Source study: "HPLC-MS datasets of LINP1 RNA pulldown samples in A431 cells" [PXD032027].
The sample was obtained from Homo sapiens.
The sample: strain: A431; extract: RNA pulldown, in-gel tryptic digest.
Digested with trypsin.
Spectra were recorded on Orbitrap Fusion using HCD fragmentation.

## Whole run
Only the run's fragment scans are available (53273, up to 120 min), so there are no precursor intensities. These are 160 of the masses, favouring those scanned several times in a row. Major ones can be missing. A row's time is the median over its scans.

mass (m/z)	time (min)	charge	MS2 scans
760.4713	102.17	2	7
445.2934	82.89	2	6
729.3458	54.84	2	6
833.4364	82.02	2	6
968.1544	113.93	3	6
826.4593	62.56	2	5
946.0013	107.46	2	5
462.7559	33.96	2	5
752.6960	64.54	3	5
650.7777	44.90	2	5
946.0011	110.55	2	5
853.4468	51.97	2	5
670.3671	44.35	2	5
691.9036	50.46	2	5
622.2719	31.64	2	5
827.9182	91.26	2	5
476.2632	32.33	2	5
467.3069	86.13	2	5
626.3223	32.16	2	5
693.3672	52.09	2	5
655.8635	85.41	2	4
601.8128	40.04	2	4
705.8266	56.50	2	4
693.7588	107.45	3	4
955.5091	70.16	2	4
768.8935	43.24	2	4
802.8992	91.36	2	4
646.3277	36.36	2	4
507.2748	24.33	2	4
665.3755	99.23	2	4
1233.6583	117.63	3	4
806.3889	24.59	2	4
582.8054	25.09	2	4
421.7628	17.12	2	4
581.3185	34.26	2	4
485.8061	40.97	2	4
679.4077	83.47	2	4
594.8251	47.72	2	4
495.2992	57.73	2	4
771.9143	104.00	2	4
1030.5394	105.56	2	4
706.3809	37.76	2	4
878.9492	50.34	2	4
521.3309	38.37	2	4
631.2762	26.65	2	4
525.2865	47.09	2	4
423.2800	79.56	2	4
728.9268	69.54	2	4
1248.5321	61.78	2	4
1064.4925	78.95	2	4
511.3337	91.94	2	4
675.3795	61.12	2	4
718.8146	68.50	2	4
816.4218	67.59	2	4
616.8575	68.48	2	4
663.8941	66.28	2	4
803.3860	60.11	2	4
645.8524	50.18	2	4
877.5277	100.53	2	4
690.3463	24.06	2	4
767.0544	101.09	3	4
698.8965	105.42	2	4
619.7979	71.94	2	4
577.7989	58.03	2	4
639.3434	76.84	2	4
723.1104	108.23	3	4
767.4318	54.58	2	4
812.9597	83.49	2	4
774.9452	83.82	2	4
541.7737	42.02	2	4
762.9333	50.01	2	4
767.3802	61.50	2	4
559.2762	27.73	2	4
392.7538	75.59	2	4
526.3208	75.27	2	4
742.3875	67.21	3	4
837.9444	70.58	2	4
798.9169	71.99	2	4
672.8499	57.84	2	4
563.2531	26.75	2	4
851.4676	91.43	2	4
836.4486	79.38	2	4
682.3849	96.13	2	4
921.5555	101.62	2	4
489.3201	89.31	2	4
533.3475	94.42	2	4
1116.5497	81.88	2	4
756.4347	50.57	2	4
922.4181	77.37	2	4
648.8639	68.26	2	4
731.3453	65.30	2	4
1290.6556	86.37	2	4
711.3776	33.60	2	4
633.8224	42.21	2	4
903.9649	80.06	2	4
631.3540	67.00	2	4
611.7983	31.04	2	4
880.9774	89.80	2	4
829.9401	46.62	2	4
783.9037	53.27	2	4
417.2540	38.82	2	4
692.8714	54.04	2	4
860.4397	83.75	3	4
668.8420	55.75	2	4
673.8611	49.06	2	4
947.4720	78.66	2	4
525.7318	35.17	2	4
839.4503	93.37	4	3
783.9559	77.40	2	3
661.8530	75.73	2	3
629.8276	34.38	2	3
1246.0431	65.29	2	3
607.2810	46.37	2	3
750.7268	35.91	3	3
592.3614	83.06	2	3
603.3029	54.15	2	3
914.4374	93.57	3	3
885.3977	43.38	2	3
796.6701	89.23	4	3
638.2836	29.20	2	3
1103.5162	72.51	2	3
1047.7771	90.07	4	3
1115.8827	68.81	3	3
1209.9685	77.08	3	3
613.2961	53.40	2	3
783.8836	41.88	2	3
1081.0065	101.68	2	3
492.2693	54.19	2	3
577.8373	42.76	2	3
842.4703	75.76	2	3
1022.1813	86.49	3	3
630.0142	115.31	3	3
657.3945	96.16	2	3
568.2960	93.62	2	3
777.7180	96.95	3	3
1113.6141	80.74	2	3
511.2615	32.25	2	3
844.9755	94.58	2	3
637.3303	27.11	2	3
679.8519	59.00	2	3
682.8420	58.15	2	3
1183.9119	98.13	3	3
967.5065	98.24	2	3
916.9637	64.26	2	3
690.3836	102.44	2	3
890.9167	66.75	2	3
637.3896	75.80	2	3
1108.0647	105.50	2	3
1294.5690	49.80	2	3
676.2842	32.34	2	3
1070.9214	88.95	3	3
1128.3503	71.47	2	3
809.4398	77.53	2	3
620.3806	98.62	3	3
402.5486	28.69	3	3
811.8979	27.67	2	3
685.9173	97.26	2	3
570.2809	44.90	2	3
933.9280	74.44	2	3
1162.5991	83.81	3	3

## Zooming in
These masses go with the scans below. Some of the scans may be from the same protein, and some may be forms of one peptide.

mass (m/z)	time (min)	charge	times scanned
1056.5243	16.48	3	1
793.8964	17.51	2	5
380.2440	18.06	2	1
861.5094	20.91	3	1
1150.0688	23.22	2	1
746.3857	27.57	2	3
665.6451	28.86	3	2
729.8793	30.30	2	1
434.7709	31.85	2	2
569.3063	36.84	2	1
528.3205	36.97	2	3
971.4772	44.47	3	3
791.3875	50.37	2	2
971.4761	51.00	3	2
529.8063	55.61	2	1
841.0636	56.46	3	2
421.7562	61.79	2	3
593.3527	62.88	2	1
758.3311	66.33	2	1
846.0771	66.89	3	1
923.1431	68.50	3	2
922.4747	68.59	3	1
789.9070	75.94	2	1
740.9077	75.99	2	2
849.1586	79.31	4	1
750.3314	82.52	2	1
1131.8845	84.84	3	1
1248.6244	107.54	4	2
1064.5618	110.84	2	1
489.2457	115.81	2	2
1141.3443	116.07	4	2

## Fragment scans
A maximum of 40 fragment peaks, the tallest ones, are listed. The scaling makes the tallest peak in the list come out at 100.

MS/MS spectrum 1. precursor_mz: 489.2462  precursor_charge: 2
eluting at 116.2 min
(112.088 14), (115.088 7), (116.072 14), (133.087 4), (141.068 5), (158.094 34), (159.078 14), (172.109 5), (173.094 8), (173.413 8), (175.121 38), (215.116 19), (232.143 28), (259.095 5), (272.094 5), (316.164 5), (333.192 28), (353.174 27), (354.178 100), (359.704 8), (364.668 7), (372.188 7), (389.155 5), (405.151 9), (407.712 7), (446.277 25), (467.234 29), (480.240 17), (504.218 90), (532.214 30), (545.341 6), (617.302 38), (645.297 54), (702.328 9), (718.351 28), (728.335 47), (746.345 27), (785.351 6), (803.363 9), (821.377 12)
Peak identities:
y1 175.121
y2 232.143
y3 333.192
y4 446.277
b4 532.214
b5 645.297
b6 746.345
b7 803.363
y1-NH3 158.094
y2-NH3 215.116
y3-NH3 316.164
b6-H2O 728.335
b7-H2O 785.351
a4 504.218
a5 617.302
a6 718.351
precursor-H2O(2+) 480.240
internal TG-H2O 141.068
internal TG 159.078
immonium R-NH3 112.088
Potential peptides:
1. IC[+71.0371]DEITGR | probable
Protein: Glycerol-3-phosphate dehydrogenase 1-like protein (GPD1L, Q8N335)

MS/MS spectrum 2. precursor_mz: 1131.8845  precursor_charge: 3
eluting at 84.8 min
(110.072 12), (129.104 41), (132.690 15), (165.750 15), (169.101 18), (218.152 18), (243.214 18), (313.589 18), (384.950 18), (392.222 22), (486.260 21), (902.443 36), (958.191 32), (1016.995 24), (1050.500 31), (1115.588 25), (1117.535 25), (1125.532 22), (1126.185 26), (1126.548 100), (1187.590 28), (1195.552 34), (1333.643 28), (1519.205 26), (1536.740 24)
Peak identities:
y2 218.152
y4 392.222
y12 1195.552
y22(2+) 1187.590
y24(2+) 1333.643
y27(2+) 1519.205
b4 486.260
b17(2+) 1050.500
y1-H2O 129.104
b27-NH3(2+) 1536.740
precursor-NH3(3+) 1126.185
immonium H 110.072
Potential peptides:
1. KDIENQYETQITQIEHEVSSSGQEVQ(deam)SSAK | unlikely
2. KDIENQYETQITQIEHEVSSSGQ(deam)EVQSSAK | unlikely
Protein: Keratin, type I cytoskeletal 9 (KRT9, P35527) (or a close relative), if the peptide is right

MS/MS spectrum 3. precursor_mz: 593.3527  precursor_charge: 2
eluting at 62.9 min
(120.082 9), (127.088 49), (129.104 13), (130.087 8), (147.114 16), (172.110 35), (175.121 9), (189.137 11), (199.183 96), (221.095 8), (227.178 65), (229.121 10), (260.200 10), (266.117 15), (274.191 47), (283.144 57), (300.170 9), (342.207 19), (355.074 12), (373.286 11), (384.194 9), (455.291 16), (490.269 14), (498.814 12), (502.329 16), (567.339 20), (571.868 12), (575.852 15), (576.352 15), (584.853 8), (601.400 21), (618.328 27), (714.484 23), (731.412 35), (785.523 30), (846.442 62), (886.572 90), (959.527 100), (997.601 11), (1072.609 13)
Peak identities: none
Potential peptides: no reliable match

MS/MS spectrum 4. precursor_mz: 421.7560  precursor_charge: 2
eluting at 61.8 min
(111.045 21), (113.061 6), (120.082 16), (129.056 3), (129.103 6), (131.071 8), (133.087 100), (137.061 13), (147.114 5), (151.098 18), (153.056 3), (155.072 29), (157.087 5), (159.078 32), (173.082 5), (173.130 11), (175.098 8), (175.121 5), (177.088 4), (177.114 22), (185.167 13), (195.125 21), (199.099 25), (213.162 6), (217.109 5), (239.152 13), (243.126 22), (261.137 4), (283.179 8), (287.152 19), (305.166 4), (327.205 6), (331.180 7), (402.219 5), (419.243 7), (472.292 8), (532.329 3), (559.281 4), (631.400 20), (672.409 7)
Peak identities: none
Potential peptides: none found

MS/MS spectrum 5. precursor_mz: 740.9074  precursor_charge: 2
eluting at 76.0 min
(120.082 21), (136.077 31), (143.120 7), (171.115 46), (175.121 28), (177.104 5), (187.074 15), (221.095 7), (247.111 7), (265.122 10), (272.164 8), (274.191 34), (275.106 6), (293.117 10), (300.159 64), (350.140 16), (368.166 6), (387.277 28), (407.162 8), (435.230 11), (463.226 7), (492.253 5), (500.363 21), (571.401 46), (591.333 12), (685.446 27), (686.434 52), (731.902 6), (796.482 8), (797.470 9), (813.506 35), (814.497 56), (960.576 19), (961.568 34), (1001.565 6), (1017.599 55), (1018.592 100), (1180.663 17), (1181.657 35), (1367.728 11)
Peak identities:
y1 175.121
y2 274.191
y3 387.277
y4 500.363
y5 571.401
y6 685.446
y7 813.506
y8 960.576
y9 1017.599
y10 1180.663
b2 171.115
b3 300.159
b4 463.226
y7-NH3 796.482
a2 143.120
a3 272.164
a4 435.230
precursor-NH3(2+) 731.902
internal GE 187.074
internal YG 221.095
internal EY-CO 265.122
internal EY-H2O 275.106
internal EY 293.117
internal GEY 350.140
internal YGF 368.166
internal GEYG 407.162
immonium F 120.082
immonium Y 136.077
y10+i 1181.657
Potential peptides:
1. LGEYGFQNALIVR via the M+1 peak | probable
Protein: Albumin (ALB, P02769, Bos taurus), a common contaminant

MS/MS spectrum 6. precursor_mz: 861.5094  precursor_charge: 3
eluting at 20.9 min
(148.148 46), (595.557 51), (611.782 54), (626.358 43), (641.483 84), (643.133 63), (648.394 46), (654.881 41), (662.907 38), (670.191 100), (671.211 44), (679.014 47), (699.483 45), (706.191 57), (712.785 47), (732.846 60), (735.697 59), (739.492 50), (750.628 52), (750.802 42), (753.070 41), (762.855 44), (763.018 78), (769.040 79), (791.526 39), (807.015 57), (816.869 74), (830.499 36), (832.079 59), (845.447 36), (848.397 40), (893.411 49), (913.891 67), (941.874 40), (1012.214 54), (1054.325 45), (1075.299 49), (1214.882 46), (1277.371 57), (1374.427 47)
Peak identities: none
Potential peptides: no reliable match

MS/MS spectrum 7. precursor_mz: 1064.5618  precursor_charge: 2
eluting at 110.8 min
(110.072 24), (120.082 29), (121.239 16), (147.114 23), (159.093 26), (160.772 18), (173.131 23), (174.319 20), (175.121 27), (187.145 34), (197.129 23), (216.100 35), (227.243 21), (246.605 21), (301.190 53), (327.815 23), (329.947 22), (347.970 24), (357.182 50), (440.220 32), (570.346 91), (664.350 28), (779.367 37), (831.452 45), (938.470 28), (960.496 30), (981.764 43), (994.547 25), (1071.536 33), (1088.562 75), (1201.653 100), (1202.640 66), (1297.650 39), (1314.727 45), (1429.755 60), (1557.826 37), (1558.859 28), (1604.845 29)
Peak identities:
y1 175.121
y5 570.346
y7 831.452
y8 960.496
y9 1088.562
y10 1201.653
y11 1314.727
y12 1429.755
y13 1557.826
b3 357.182
b11 1297.650
y9-NH3 1071.536
b4-H2O 440.220
internal NT 216.100
immonium F 120.082
Potential peptides:
1. LENTLQDIIQENFPNLAR | probable
Protein: LINE-1 retrotransposable element ORF1 protein (L1RE1, Q9UN81)

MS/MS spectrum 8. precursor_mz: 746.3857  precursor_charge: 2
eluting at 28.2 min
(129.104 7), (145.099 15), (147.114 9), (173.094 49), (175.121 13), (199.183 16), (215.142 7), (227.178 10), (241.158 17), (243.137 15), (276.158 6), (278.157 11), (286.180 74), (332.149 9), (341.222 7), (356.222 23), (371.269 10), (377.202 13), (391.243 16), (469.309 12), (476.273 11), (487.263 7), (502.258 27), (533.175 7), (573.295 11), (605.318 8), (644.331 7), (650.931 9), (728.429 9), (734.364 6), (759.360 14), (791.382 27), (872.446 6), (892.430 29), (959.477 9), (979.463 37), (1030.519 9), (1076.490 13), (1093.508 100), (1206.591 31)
Peak identities:
y1 175.121
y3 377.202
y4 476.273
y5 605.318
y6 734.364
y7 791.382
y8 892.430
y9 979.463
y10 1093.508
y11 1206.591
b2 173.094
b3 286.180
y10-NH3 1076.490
a2 145.099
internal LI-CO 199.183
internal LI 227.178
internal LIN 341.222
Potential peptides:
1. TALINSTGEEVAMR | confident
Protein: Prelamin-A/C (LMNA, P02545)

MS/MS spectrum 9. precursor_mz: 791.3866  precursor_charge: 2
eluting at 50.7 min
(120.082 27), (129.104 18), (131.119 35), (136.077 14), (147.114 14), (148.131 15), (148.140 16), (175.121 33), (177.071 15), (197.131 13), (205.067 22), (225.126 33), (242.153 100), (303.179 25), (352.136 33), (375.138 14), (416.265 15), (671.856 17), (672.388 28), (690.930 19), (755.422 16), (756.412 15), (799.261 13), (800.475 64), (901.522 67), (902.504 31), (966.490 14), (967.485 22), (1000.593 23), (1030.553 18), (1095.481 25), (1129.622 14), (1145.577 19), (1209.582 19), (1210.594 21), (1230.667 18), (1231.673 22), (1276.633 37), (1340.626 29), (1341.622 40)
Peak identities:
y1 175.121
y2 303.179
y3 416.265
y5 672.388
y7 966.490
y9 1209.582
y10 1340.626
b2 242.153
y6-CH4SO 755.422
y8-CH4SO 1030.553
y9-CH4SO 1145.577
y10-CH4SO 1276.633
b2-NH3 225.126
internal QMD 375.138
immonium F 120.082
y9+i 1210.594
y10+i 1341.622
Potential peptides:
1. IQMDQFM(ox)QQLQR | confident
Protein: Laminin subunit gamma-2 (LAMC2, Q13753)
Probable co-eluting peptide: M(ox)GFTEVTPVTGASLR, charge 2, m/z 791.41; its peaks: b2 205.067, b3 352.136, y8 800.475, y9 901.522, y10 1000.593

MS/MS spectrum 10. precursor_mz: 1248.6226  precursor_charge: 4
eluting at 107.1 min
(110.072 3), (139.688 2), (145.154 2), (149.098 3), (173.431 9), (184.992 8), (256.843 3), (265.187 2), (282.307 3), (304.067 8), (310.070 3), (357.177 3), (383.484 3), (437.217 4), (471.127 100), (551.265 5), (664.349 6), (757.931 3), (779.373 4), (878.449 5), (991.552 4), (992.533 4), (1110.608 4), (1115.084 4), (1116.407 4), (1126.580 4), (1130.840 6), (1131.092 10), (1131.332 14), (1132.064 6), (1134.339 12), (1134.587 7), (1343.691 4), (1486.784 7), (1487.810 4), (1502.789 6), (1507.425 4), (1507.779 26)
Peak identities: none
Potential peptides: no confident match

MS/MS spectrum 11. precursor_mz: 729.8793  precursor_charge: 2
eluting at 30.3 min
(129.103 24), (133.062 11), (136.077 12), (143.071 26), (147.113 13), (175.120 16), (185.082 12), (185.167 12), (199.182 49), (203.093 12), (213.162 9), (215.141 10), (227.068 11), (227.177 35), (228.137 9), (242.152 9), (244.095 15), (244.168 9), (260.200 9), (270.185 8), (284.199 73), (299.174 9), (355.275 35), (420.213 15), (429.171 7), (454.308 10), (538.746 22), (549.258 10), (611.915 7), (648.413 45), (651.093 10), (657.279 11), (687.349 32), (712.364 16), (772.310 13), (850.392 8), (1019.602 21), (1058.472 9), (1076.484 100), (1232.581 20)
Peak identities:
y1 147.113
y4 420.213
y5 549.258
y8 850.392
y10 1076.484
y10(2+) 538.746
y12 1232.581
b2 227.177
b3 284.199
y1-H2O 129.103
y10-H2O 1058.472
a2 199.182
internal IGV 270.185
internal PESDVE 657.279
Potential peptides:
1. LIGVPESDVEN(deam)GTK | probable
Protein: LINE-1 retrotransposable element ORF1 protein (L1RE1, Q9UN81)

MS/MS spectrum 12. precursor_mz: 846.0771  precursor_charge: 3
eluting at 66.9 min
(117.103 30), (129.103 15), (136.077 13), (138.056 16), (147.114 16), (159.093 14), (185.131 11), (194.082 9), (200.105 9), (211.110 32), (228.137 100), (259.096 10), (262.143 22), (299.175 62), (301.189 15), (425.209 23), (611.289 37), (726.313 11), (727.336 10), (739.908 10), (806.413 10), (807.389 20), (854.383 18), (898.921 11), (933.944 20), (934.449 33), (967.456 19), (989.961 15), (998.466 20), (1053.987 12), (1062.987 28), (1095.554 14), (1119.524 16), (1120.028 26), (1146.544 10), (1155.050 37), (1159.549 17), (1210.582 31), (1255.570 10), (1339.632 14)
Peak identities:
y1 147.114
y2 262.143
y3 425.209
y4 611.289
y5 726.313
y6 854.383
y7 967.456
y8 1095.554
y9 1210.582
y10 1339.632
y15(2+) 933.944
y16(2+) 998.466
y17(2+) 1062.987
y18(2+) 1119.524
y19(2+) 1155.050
b2 228.137
b3 299.175
y1-H2O 129.103
y16-NH3(2+) 989.961
y17-H2O(2+) 1053.987
y19-NH3(2+) 1146.544
b2-NH3 211.110
internal AL 185.131
internal QA 200.105
internal EE 259.096
immonium Y 136.077
immonium W 159.093
y15(2+)+i 934.449
y18(2+)+i 1120.028
Potential peptides:
1. VQALEEANNDLEN(deam)KIQDWYDK | confident
Protein: Keratin, type I cytoskeletal 9 (KRT9, P35527) (or a close relative)

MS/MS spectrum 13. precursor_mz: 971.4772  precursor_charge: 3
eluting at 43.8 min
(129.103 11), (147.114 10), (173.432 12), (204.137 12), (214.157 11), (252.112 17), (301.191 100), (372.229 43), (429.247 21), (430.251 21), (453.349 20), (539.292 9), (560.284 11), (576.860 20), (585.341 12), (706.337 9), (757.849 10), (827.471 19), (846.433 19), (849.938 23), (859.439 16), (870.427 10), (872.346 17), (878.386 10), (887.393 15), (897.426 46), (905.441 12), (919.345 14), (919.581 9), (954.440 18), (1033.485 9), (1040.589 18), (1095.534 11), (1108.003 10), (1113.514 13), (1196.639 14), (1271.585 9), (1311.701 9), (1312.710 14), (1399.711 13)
Peak identities:
y1 147.114
y2 204.137
y3 301.191
y4 372.229
y6 585.341
y8 827.471
y10 1040.589
y13 1311.701
b2 252.112
b9 1113.514
b11 1271.585
b20(2+) 1108.003
y1-H2O 129.103
b16-H2O(2+) 878.386
y13+i 1312.710
Potential peptides:
1. NHKEEM(ox)SQLTGQN(deam)SGDVNVEINVAPGK | likely
2. NHKEEM(ox)SQLTGQ(deam)NSGDVNVEINVAPGK | unlikely
Protein: Keratin, type I cytoskeletal 9 (KRT9, P35527) (or a close relative)

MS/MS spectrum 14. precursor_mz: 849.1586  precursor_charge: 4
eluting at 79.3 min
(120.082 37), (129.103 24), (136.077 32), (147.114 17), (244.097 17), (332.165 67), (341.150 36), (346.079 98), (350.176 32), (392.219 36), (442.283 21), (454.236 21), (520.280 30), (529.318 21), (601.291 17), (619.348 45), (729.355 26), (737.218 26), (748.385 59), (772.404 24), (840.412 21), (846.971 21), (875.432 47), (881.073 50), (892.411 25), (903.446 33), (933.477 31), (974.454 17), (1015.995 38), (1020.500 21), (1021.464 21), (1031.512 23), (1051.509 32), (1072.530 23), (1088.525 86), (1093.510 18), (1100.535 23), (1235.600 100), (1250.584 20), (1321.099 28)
Peak identities:
y1 147.114
y4 392.219
y5 520.280
y6 619.348
y7 748.385
y9 933.477
y10 1020.500
y19(2+) 1015.995
y20(2+) 1072.530
b5 601.291
b6 729.355
b7 892.411
b8 1021.464
b18(2+) 1100.535
y1-H2O 129.103
b22-H2O(2+) 1250.584
immonium Y 136.077
Potential peptides:
1. KDIEN(deam)QYETQITQIEHEVSSSGQEVQSSAK | probable
Protein: Keratin, type I cytoskeletal 9 (KRT9, P35527) (or a close relative)

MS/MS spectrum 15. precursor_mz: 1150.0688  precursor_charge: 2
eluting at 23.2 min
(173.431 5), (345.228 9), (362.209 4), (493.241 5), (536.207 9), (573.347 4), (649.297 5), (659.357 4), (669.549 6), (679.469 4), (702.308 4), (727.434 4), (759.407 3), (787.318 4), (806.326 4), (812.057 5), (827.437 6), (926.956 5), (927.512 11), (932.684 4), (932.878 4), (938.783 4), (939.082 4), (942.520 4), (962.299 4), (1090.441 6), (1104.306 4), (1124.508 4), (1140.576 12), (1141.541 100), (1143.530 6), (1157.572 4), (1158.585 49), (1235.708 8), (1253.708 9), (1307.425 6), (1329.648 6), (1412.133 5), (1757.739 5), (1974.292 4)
Peak identities: none
Potential peptides: not identified

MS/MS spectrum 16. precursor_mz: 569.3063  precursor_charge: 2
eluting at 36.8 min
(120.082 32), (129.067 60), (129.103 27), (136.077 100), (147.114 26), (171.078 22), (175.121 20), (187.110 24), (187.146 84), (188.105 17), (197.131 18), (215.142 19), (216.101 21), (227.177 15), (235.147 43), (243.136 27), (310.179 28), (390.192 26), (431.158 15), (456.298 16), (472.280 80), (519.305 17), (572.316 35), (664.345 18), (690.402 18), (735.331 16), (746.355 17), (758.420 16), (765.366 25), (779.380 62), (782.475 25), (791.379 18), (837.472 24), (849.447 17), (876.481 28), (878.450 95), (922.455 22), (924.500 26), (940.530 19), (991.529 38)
Peak identities: none
Potential peptides: none found

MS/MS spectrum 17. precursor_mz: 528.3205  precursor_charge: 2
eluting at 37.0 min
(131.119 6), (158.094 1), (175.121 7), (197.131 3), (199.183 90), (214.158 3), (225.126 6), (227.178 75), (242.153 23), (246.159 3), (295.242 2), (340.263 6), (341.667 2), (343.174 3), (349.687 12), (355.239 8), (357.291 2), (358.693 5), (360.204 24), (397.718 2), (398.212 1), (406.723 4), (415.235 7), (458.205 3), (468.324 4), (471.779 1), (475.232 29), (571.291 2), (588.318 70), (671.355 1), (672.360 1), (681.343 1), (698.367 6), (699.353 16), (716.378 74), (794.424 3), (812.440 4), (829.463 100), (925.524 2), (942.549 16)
Peak identities:
y1 175.121
y5 588.318
y7 829.463
y7(2+) 415.235
y8 942.549
y8(2+) 471.779
b2 227.178
b3 355.239
b4 468.324
y1-NH3 158.094
y5-NH3 571.291
y7-NH3 812.440
y7-NH3(2+) 406.723
y8-NH3 925.524
a2 199.183
internal LQ-CO 214.158
internal LQ 242.153
Potential peptides:
1. LLQIGNELR | confident
Protein: CREB3 regulatory factor (CREBRF, Q8IUR6)

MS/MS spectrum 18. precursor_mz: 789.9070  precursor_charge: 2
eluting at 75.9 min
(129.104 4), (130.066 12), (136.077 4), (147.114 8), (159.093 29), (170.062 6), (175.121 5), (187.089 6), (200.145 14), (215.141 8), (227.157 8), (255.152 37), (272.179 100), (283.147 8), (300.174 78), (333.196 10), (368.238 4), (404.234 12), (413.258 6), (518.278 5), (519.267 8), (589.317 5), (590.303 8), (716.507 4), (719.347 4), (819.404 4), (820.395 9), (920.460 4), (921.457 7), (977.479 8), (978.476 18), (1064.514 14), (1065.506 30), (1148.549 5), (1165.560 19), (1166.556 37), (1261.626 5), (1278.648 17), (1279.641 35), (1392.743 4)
Peak identities: none
Potential peptides: no reliable match

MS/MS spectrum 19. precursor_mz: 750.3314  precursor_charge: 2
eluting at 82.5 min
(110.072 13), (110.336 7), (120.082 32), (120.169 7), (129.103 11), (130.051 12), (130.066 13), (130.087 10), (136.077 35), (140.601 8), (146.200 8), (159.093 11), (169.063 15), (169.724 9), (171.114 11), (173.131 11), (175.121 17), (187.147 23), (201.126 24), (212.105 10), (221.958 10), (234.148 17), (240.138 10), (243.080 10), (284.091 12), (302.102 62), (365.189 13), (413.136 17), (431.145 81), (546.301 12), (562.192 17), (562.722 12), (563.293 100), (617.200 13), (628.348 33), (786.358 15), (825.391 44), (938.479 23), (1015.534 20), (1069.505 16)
Peak identities:
y2 234.148
y3 365.189
y5 563.293
y7 825.391
y8 938.479
b1 130.051
b3 302.102
b4 431.145
b5 562.192
y1-H2O 129.103
y1-NH3 130.087
b2-H2O 169.063
b3-H2O 284.091
b4-H2O 413.136
immonium F 120.082
Potential peptides:
1. (ac)-SGDEMIFDPTMSK | confident
Protein: Eukaryotic translation initiation factor 2 subunit 2 (EIF2S2, P20042)

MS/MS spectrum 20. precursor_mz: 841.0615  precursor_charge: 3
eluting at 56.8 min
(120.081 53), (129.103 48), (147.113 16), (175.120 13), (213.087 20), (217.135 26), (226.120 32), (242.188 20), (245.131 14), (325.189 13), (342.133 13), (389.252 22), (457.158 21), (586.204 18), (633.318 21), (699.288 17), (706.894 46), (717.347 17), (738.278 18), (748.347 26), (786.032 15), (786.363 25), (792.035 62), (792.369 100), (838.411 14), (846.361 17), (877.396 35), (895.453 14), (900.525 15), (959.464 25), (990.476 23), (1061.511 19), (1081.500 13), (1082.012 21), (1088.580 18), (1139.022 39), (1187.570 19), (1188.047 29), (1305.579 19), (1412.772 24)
Peak identities:
y1 147.113
y3 389.252
y5 633.318
y6 748.347
y7 877.396
y8 990.476
y9 1061.511
y11 1305.579
y12(2+) 717.347
y14(2+) 838.411
y16(2+) 959.464
y18(2+) 1081.500
y19(2+) 1139.022
y20(3+) 792.035
b2 245.131
b7 846.361
b20(2+) 1188.047
y1-H2O 129.103
b5-H2O 586.204
a2 217.135
internal PD 213.087
internal PDE 342.133
internal PDED 457.158
internal PDEDEI 699.288
immonium F 120.081
y20(3+)+i 792.369
Potential peptides:
1. FPDEDEILEKDEALEDEDNKK | confident
Protein: Eukaryotic translation initiation factor 2 subunit 2 (EIF2S2, P20042)

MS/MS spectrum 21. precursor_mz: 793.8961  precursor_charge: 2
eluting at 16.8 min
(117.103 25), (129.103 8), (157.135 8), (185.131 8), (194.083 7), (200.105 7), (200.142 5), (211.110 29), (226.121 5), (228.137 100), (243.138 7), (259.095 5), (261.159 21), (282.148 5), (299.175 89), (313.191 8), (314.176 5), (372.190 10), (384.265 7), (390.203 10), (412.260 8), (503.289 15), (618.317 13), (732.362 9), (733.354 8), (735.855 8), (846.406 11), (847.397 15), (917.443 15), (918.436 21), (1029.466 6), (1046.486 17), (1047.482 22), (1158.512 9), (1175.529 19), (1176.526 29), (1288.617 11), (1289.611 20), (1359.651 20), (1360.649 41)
Relative to scan 12, the neutral mass is about 949.43 Da lighter. Shared peaks include that scan's b2 and b3. Shifted by that mass: scan 12's y10 to 390.203 (y3 here).
Peak identities:
y2 261.159
y3 390.203
y4 503.289
y5 618.317
y6 732.362
y7 846.406
y8 917.443
y9 1046.486
y10 1175.529
y11 1288.617
y12 1359.651
b2 228.137
b3 299.175
b4 412.260
y1-H2O 129.103
y3-H2O 372.190
y9-NH3 1029.466
y10-NH3 1158.512
y13-NH3(2+) 735.855
b2-NH3 211.110
b3-NH3 282.148
a2 200.142
a4 384.265
internal AL-CO 157.135
internal AL 185.131
internal QA 200.105
internal LE 243.138
internal EE 259.095
internal QAL 313.191
internal ALE 314.176
Potential peptides:
1. VQALEEANNDLENK | confident
Protein: Keratin, type I cytoskeletal 9 (KRT9, P35527) (or a close relative)

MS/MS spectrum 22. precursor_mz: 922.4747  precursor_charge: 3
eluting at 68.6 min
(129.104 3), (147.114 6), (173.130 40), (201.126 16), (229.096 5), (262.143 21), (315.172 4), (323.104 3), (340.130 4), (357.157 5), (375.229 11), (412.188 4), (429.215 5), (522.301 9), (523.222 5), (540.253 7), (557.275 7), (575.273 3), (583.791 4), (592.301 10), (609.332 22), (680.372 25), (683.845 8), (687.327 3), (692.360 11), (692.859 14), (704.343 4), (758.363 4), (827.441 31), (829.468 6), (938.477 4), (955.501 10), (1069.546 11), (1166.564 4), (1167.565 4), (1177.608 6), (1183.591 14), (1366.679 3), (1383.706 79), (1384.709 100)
Peak identities:
y1 147.114
y10 1183.591
y10(2+) 592.301
y12 1383.706
y12(2+) 692.360
y21(2+) 1167.565
b2 201.126
y10-NH3 1166.564
y10-NH3(2+) 583.791
y12-NH3 1366.679
y12-NH3(2+) 683.845
a2 173.130
y12(2+)+i 692.859
y12+i 1384.709
Potential peptides:
1. LSGSSPFSSAFNSLSLDKESGLLM(ox)FK | possible
Protein: Protein NYNRIN (NYNRIN, Q9P2P1), if the peptide is right

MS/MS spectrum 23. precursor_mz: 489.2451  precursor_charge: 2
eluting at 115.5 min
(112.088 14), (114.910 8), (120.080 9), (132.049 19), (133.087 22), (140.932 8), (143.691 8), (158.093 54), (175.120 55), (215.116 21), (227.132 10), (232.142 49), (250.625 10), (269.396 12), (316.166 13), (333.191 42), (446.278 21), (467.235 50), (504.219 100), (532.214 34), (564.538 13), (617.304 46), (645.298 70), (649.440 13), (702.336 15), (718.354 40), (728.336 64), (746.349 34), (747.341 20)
The same precursor as scan 1. The peaks in common include that scan's b4, b5, b6, y1, y2, y3 and y4.
Peak identities:
y1 175.120
y2 232.142
y3 333.191
y4 446.278
b4 532.214
b5 645.298
b6 746.349
y1-NH3 158.093
y2-NH3 215.116
y3-NH3 316.166
b6-H2O 728.336
a4 504.219
a5 617.304
a6 718.354
immonium R-NH3 112.088
Potential peptides:
1. IC[+71.0371]DEITGR | probable
Protein: Glycerol-3-phosphate dehydrogenase 1-like protein (GPD1L, Q8N335)

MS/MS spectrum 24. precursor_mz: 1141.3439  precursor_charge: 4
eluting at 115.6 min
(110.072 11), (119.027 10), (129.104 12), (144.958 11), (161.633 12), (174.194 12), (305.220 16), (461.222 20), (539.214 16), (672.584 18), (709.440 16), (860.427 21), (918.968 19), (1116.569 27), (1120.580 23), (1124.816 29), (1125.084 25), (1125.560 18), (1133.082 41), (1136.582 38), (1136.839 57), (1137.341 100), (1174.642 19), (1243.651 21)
Peak identities: none
Potential peptides: no reliable match

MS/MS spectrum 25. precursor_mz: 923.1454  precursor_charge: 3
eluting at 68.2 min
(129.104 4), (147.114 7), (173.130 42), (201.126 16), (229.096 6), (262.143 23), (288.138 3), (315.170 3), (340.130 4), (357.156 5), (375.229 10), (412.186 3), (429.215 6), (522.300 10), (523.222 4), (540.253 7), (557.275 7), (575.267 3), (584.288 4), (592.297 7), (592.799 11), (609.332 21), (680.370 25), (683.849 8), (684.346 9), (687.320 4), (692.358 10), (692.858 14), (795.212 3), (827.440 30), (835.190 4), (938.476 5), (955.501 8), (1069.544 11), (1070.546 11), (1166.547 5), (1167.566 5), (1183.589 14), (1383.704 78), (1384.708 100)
Peak identities:
y1 147.114
y10 1183.589
y10(2+) 592.297
y12 1383.704
y12(2+) 692.358
y21(2+) 1167.566
b2 201.126
y10-NH3 1166.547
y12-NH3(2+) 683.849
a2 173.130
y10(2+)+i 592.799
y12-NH3(2+)+i 684.346
y12(2+)+i 692.858
y12+i 1384.708
Potential peptides:
1. LSGSSPFSSAFNSLSLDKESGLLM(ox)FK via the M+2 peak | possible
Protein: Protein NYNRIN (NYNRIN, Q9P2P1), if the peptide is right

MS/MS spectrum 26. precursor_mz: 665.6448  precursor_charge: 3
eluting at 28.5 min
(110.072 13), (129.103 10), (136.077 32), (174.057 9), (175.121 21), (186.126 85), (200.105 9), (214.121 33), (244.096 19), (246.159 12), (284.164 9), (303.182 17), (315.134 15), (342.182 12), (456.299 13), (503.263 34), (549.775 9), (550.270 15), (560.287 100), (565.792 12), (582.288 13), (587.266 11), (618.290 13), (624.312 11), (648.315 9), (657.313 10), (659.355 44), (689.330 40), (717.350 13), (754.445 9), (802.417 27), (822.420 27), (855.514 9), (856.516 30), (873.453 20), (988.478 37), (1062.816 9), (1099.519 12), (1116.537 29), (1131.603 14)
Peak identities: none
Potential peptides: no confident match

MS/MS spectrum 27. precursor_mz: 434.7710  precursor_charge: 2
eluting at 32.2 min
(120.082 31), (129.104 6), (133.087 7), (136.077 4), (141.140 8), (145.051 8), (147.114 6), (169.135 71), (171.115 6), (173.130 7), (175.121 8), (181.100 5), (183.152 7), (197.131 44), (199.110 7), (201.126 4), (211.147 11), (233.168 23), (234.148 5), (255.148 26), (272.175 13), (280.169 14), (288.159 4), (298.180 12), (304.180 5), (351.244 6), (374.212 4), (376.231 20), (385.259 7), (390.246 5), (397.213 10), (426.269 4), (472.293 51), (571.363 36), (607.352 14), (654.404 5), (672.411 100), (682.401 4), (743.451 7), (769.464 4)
Peak identities:
y1 175.121
y2 272.175
y4 472.293
y5 571.363
b2 201.126
b3 298.180
y2-NH3 255.148
b3-H2O 280.169
a2 173.130
Potential peptides:
1. LSPVISPR | likely
Protein: Isoform 5 of 3',5'-cyclic-AMP phosphodiesterase 4D (PDE4D, Q08499-6) (or a close relative), if the peptide is right

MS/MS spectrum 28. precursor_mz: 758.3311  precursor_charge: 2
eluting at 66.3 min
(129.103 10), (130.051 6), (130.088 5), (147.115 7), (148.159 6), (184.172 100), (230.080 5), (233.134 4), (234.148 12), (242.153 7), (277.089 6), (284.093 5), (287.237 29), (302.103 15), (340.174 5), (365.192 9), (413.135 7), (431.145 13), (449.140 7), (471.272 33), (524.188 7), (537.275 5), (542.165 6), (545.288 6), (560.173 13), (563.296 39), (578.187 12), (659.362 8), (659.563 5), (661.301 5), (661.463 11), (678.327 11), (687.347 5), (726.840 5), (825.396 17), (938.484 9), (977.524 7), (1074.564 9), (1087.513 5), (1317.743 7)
Compared with scan 19, the neutral mass is about 16.00 Da heavier. The peaks in common include that scan's b1, b3, b4, y2, y3, y5, y7 and y8. Shifted by that mass: scan 19's b5 to 578.187.
Peak identities:
y1 147.115
y2 234.148
y3 365.192
y5 563.296
y6 678.327
y7 825.396
y8 938.484
b1 130.051
b3 302.103
b4 431.145
b5 578.187
y1-H2O 129.103
y1-NH3 130.088
y5-H2O 545.288
y6-NH3 661.301
b3-H2O 284.093
b4-H2O 413.135
b5-H2O 560.173
internal GDEM(ox) 449.140
Potential peptides:
1. (ac)-SGDEM(ox)IFDPTMSK | confident
Protein: Eukaryotic translation initiation factor 2 subunit 2 (EIF2S2, P20042)

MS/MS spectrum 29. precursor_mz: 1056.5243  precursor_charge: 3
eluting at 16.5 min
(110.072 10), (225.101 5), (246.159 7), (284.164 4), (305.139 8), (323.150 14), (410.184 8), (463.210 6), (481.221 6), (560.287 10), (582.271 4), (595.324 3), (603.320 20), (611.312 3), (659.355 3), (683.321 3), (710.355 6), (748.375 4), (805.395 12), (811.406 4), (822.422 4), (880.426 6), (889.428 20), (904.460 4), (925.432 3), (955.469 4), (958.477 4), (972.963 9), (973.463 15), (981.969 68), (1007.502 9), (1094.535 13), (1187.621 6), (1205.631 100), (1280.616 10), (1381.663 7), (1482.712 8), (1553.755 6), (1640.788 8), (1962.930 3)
Peak identities: none
Potential peptides: unknown

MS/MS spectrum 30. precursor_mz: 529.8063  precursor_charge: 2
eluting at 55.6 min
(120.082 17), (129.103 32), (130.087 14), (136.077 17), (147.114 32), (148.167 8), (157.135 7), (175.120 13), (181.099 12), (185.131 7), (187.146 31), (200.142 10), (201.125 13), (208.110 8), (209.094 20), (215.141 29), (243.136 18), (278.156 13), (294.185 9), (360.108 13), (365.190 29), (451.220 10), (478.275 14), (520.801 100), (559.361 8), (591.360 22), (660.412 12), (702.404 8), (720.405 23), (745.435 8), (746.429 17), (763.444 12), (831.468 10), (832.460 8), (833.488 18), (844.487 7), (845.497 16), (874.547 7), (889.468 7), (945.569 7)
Peak identities:
y1 147.114
y2 278.156
y3 365.190
y4 478.275
y5 591.360
y6 720.405
y7 833.488
y1-H2O 129.103
y1-NH3 130.087
b2-H2O 208.110
b2-NH3 209.094
b4-NH3 451.220
b7-H2O 763.444
precursor-H2O(2+) 520.801
internal LS 201.125
internal IE-CO 215.141
internal IE 243.136
Potential peptides:
1. QPIELLSMK | confident
Protein: Pre-mRNA-splicing factor SPF27 (BCAS2, O75934)

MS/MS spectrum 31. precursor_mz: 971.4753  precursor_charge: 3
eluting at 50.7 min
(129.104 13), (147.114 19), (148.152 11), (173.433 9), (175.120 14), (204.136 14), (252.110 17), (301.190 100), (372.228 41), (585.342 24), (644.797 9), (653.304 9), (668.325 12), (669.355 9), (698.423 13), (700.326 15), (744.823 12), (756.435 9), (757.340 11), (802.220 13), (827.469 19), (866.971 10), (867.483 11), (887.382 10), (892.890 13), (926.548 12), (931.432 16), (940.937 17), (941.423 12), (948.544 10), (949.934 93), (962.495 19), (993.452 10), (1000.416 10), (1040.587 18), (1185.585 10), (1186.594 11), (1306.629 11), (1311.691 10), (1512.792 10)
Peak identities:
y1 147.114
y2 204.136
y3 301.190
y4 372.228
y6 585.342
y7 698.423
y8 827.469
y9 926.548
y10 1040.587
y13 1311.691
y15 1512.792
b2 252.110
b8 1000.416
b12(2+) 700.326
b13(2+) 757.340
b18(2+) 993.452
y1-H2O 129.104
Potential peptides:
1. NHKEEM(ox)SQLTGQNSGDVNVEINVAPGK via the M+1 peak | likely
2. NHKEEM(ox)SQLTGQN(deam)SGDVNVEINVAPGK | unlikely
Protein: Keratin, type I cytoskeletal 9 (KRT9, P35527) (or a close relative)

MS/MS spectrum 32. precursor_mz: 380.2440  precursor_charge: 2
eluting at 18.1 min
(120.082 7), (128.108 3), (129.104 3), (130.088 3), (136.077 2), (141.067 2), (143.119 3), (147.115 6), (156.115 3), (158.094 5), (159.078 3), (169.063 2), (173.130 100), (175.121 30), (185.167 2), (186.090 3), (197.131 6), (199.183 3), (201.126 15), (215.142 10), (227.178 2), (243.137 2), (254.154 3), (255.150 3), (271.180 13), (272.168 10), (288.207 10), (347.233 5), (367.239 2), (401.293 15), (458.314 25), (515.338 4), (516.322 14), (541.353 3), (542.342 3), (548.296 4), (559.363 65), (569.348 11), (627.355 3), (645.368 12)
Peak identities:
y1 175.121
y2 288.207
y3 401.293
y4 458.314
y5 559.363
b2 201.126
y1-NH3 158.094
y2-NH3 271.180
y5-H2O 541.353
a2 173.130
internal TG-H2O 141.067
internal TG 159.078
internal LT-H2O 197.131
internal LI-CO 199.183
internal LT 215.142
internal LI 227.178
Potential peptides:
1. SLTGLIR | confident
Protein: Plakophilin-3 (PKP3, Q9Y446)

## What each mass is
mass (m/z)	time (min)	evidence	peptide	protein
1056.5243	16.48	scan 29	unlabelled	-
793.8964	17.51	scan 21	VQALEEANNDLENK	KRT9 (or a close relative)
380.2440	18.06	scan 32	SLTGLIR	PKP3
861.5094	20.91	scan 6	unlabelled	-
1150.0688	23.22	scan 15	unlabelled	-
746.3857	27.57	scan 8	TALINSTGEEVAMR	LMNA
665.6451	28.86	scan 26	unlabelled	-
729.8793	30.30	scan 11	LIGVPESDVEN(deam)GTK	L1RE1
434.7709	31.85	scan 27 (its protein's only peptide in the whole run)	LSPVISPR (uncertain)	PDE4D (or a close relative), if the peptide is right (rests on one peptide)
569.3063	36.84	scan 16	unlabelled	-
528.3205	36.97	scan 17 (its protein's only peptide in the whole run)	LLQIGNELR	CREBRF (rests on one peptide)
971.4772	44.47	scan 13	NHKEEM(ox)SQLTGQN(deam)SGDVNVEINVAPGK (site uncertain)	KRT9 (or a close relative)
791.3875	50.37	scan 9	IQMDQFM(ox)QQLQR	LAMC2
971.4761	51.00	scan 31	NHKEEM(ox)SQLTGQNSGDVNVEINVAPGK via the M+1 peak (modification uncertain)	KRT9 (or a close relative)
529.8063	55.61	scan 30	QPIELLSMK	BCAS2
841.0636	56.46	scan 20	FPDEDEILEKDEALEDEDNKK	EIF2S2
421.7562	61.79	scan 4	unlabelled	-
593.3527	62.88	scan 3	unlabelled	-
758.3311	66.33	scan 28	(ac)-SGDEM(ox)IFDPTMSK	EIF2S2
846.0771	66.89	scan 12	VQALEEANNDLEN(deam)KIQDWYDK	KRT9 (or a close relative)
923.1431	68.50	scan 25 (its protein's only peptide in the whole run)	LSGSSPFSSAFNSLSLDKESGLLM(ox)FK via the M+2 peak (uncertain)	NYNRIN, if the peptide is right (rests on one peptide)
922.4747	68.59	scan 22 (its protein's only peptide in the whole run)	LSGSSPFSSAFNSLSLDKESGLLM(ox)FK (uncertain)	NYNRIN, if the peptide is right (rests on one peptide)
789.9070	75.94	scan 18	unlabelled	-
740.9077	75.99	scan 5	LGEYGFQNALIVR via the M+1 peak	ALB of Bos taurus, a contaminant
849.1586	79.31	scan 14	KDIEN(deam)QYETQITQIEHEVSSSGQEVQSSAK	KRT9 (or a close relative)
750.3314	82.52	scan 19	(ac)-SGDEMIFDPTMSK	EIF2S2
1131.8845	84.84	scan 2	KDIENQYETQITQIEHEVSSSGQEVQ(deam)SSAK (only a guess)	KRT9 (or a close relative), if the peptide is right
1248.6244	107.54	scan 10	unlabelled	-
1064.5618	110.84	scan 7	LENTLQDIIQENFPNLAR	L1RE1
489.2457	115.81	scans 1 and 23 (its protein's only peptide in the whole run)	IC[+71.0371]DEITGR	GPD1L (rests on one peptide)
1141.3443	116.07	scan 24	unlabelled	-

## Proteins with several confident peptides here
- Scans 7 and 11: 2 peptides of LINE-1 retrotransposable element ORF1 protein (L1RE1, Q9UN81). These scans cover residues 160-191 of its 338 residues.
- Scans 12, 13, 14, 21 and 31: 4 peptides of Keratin, type I cytoskeletal 9 (KRT9, P35527). These scans cover residues 171-191, 291-317 and 339-368 of its 623 residues. Scan 2 may belong here too.
- Scans 19, 20 and 28: 2 peptides of Eukaryotic translation initiation factor 2 subunit 2 (EIF2S2, P20042). These scans cover residues 2-14 and 133-153 of its 333 residues.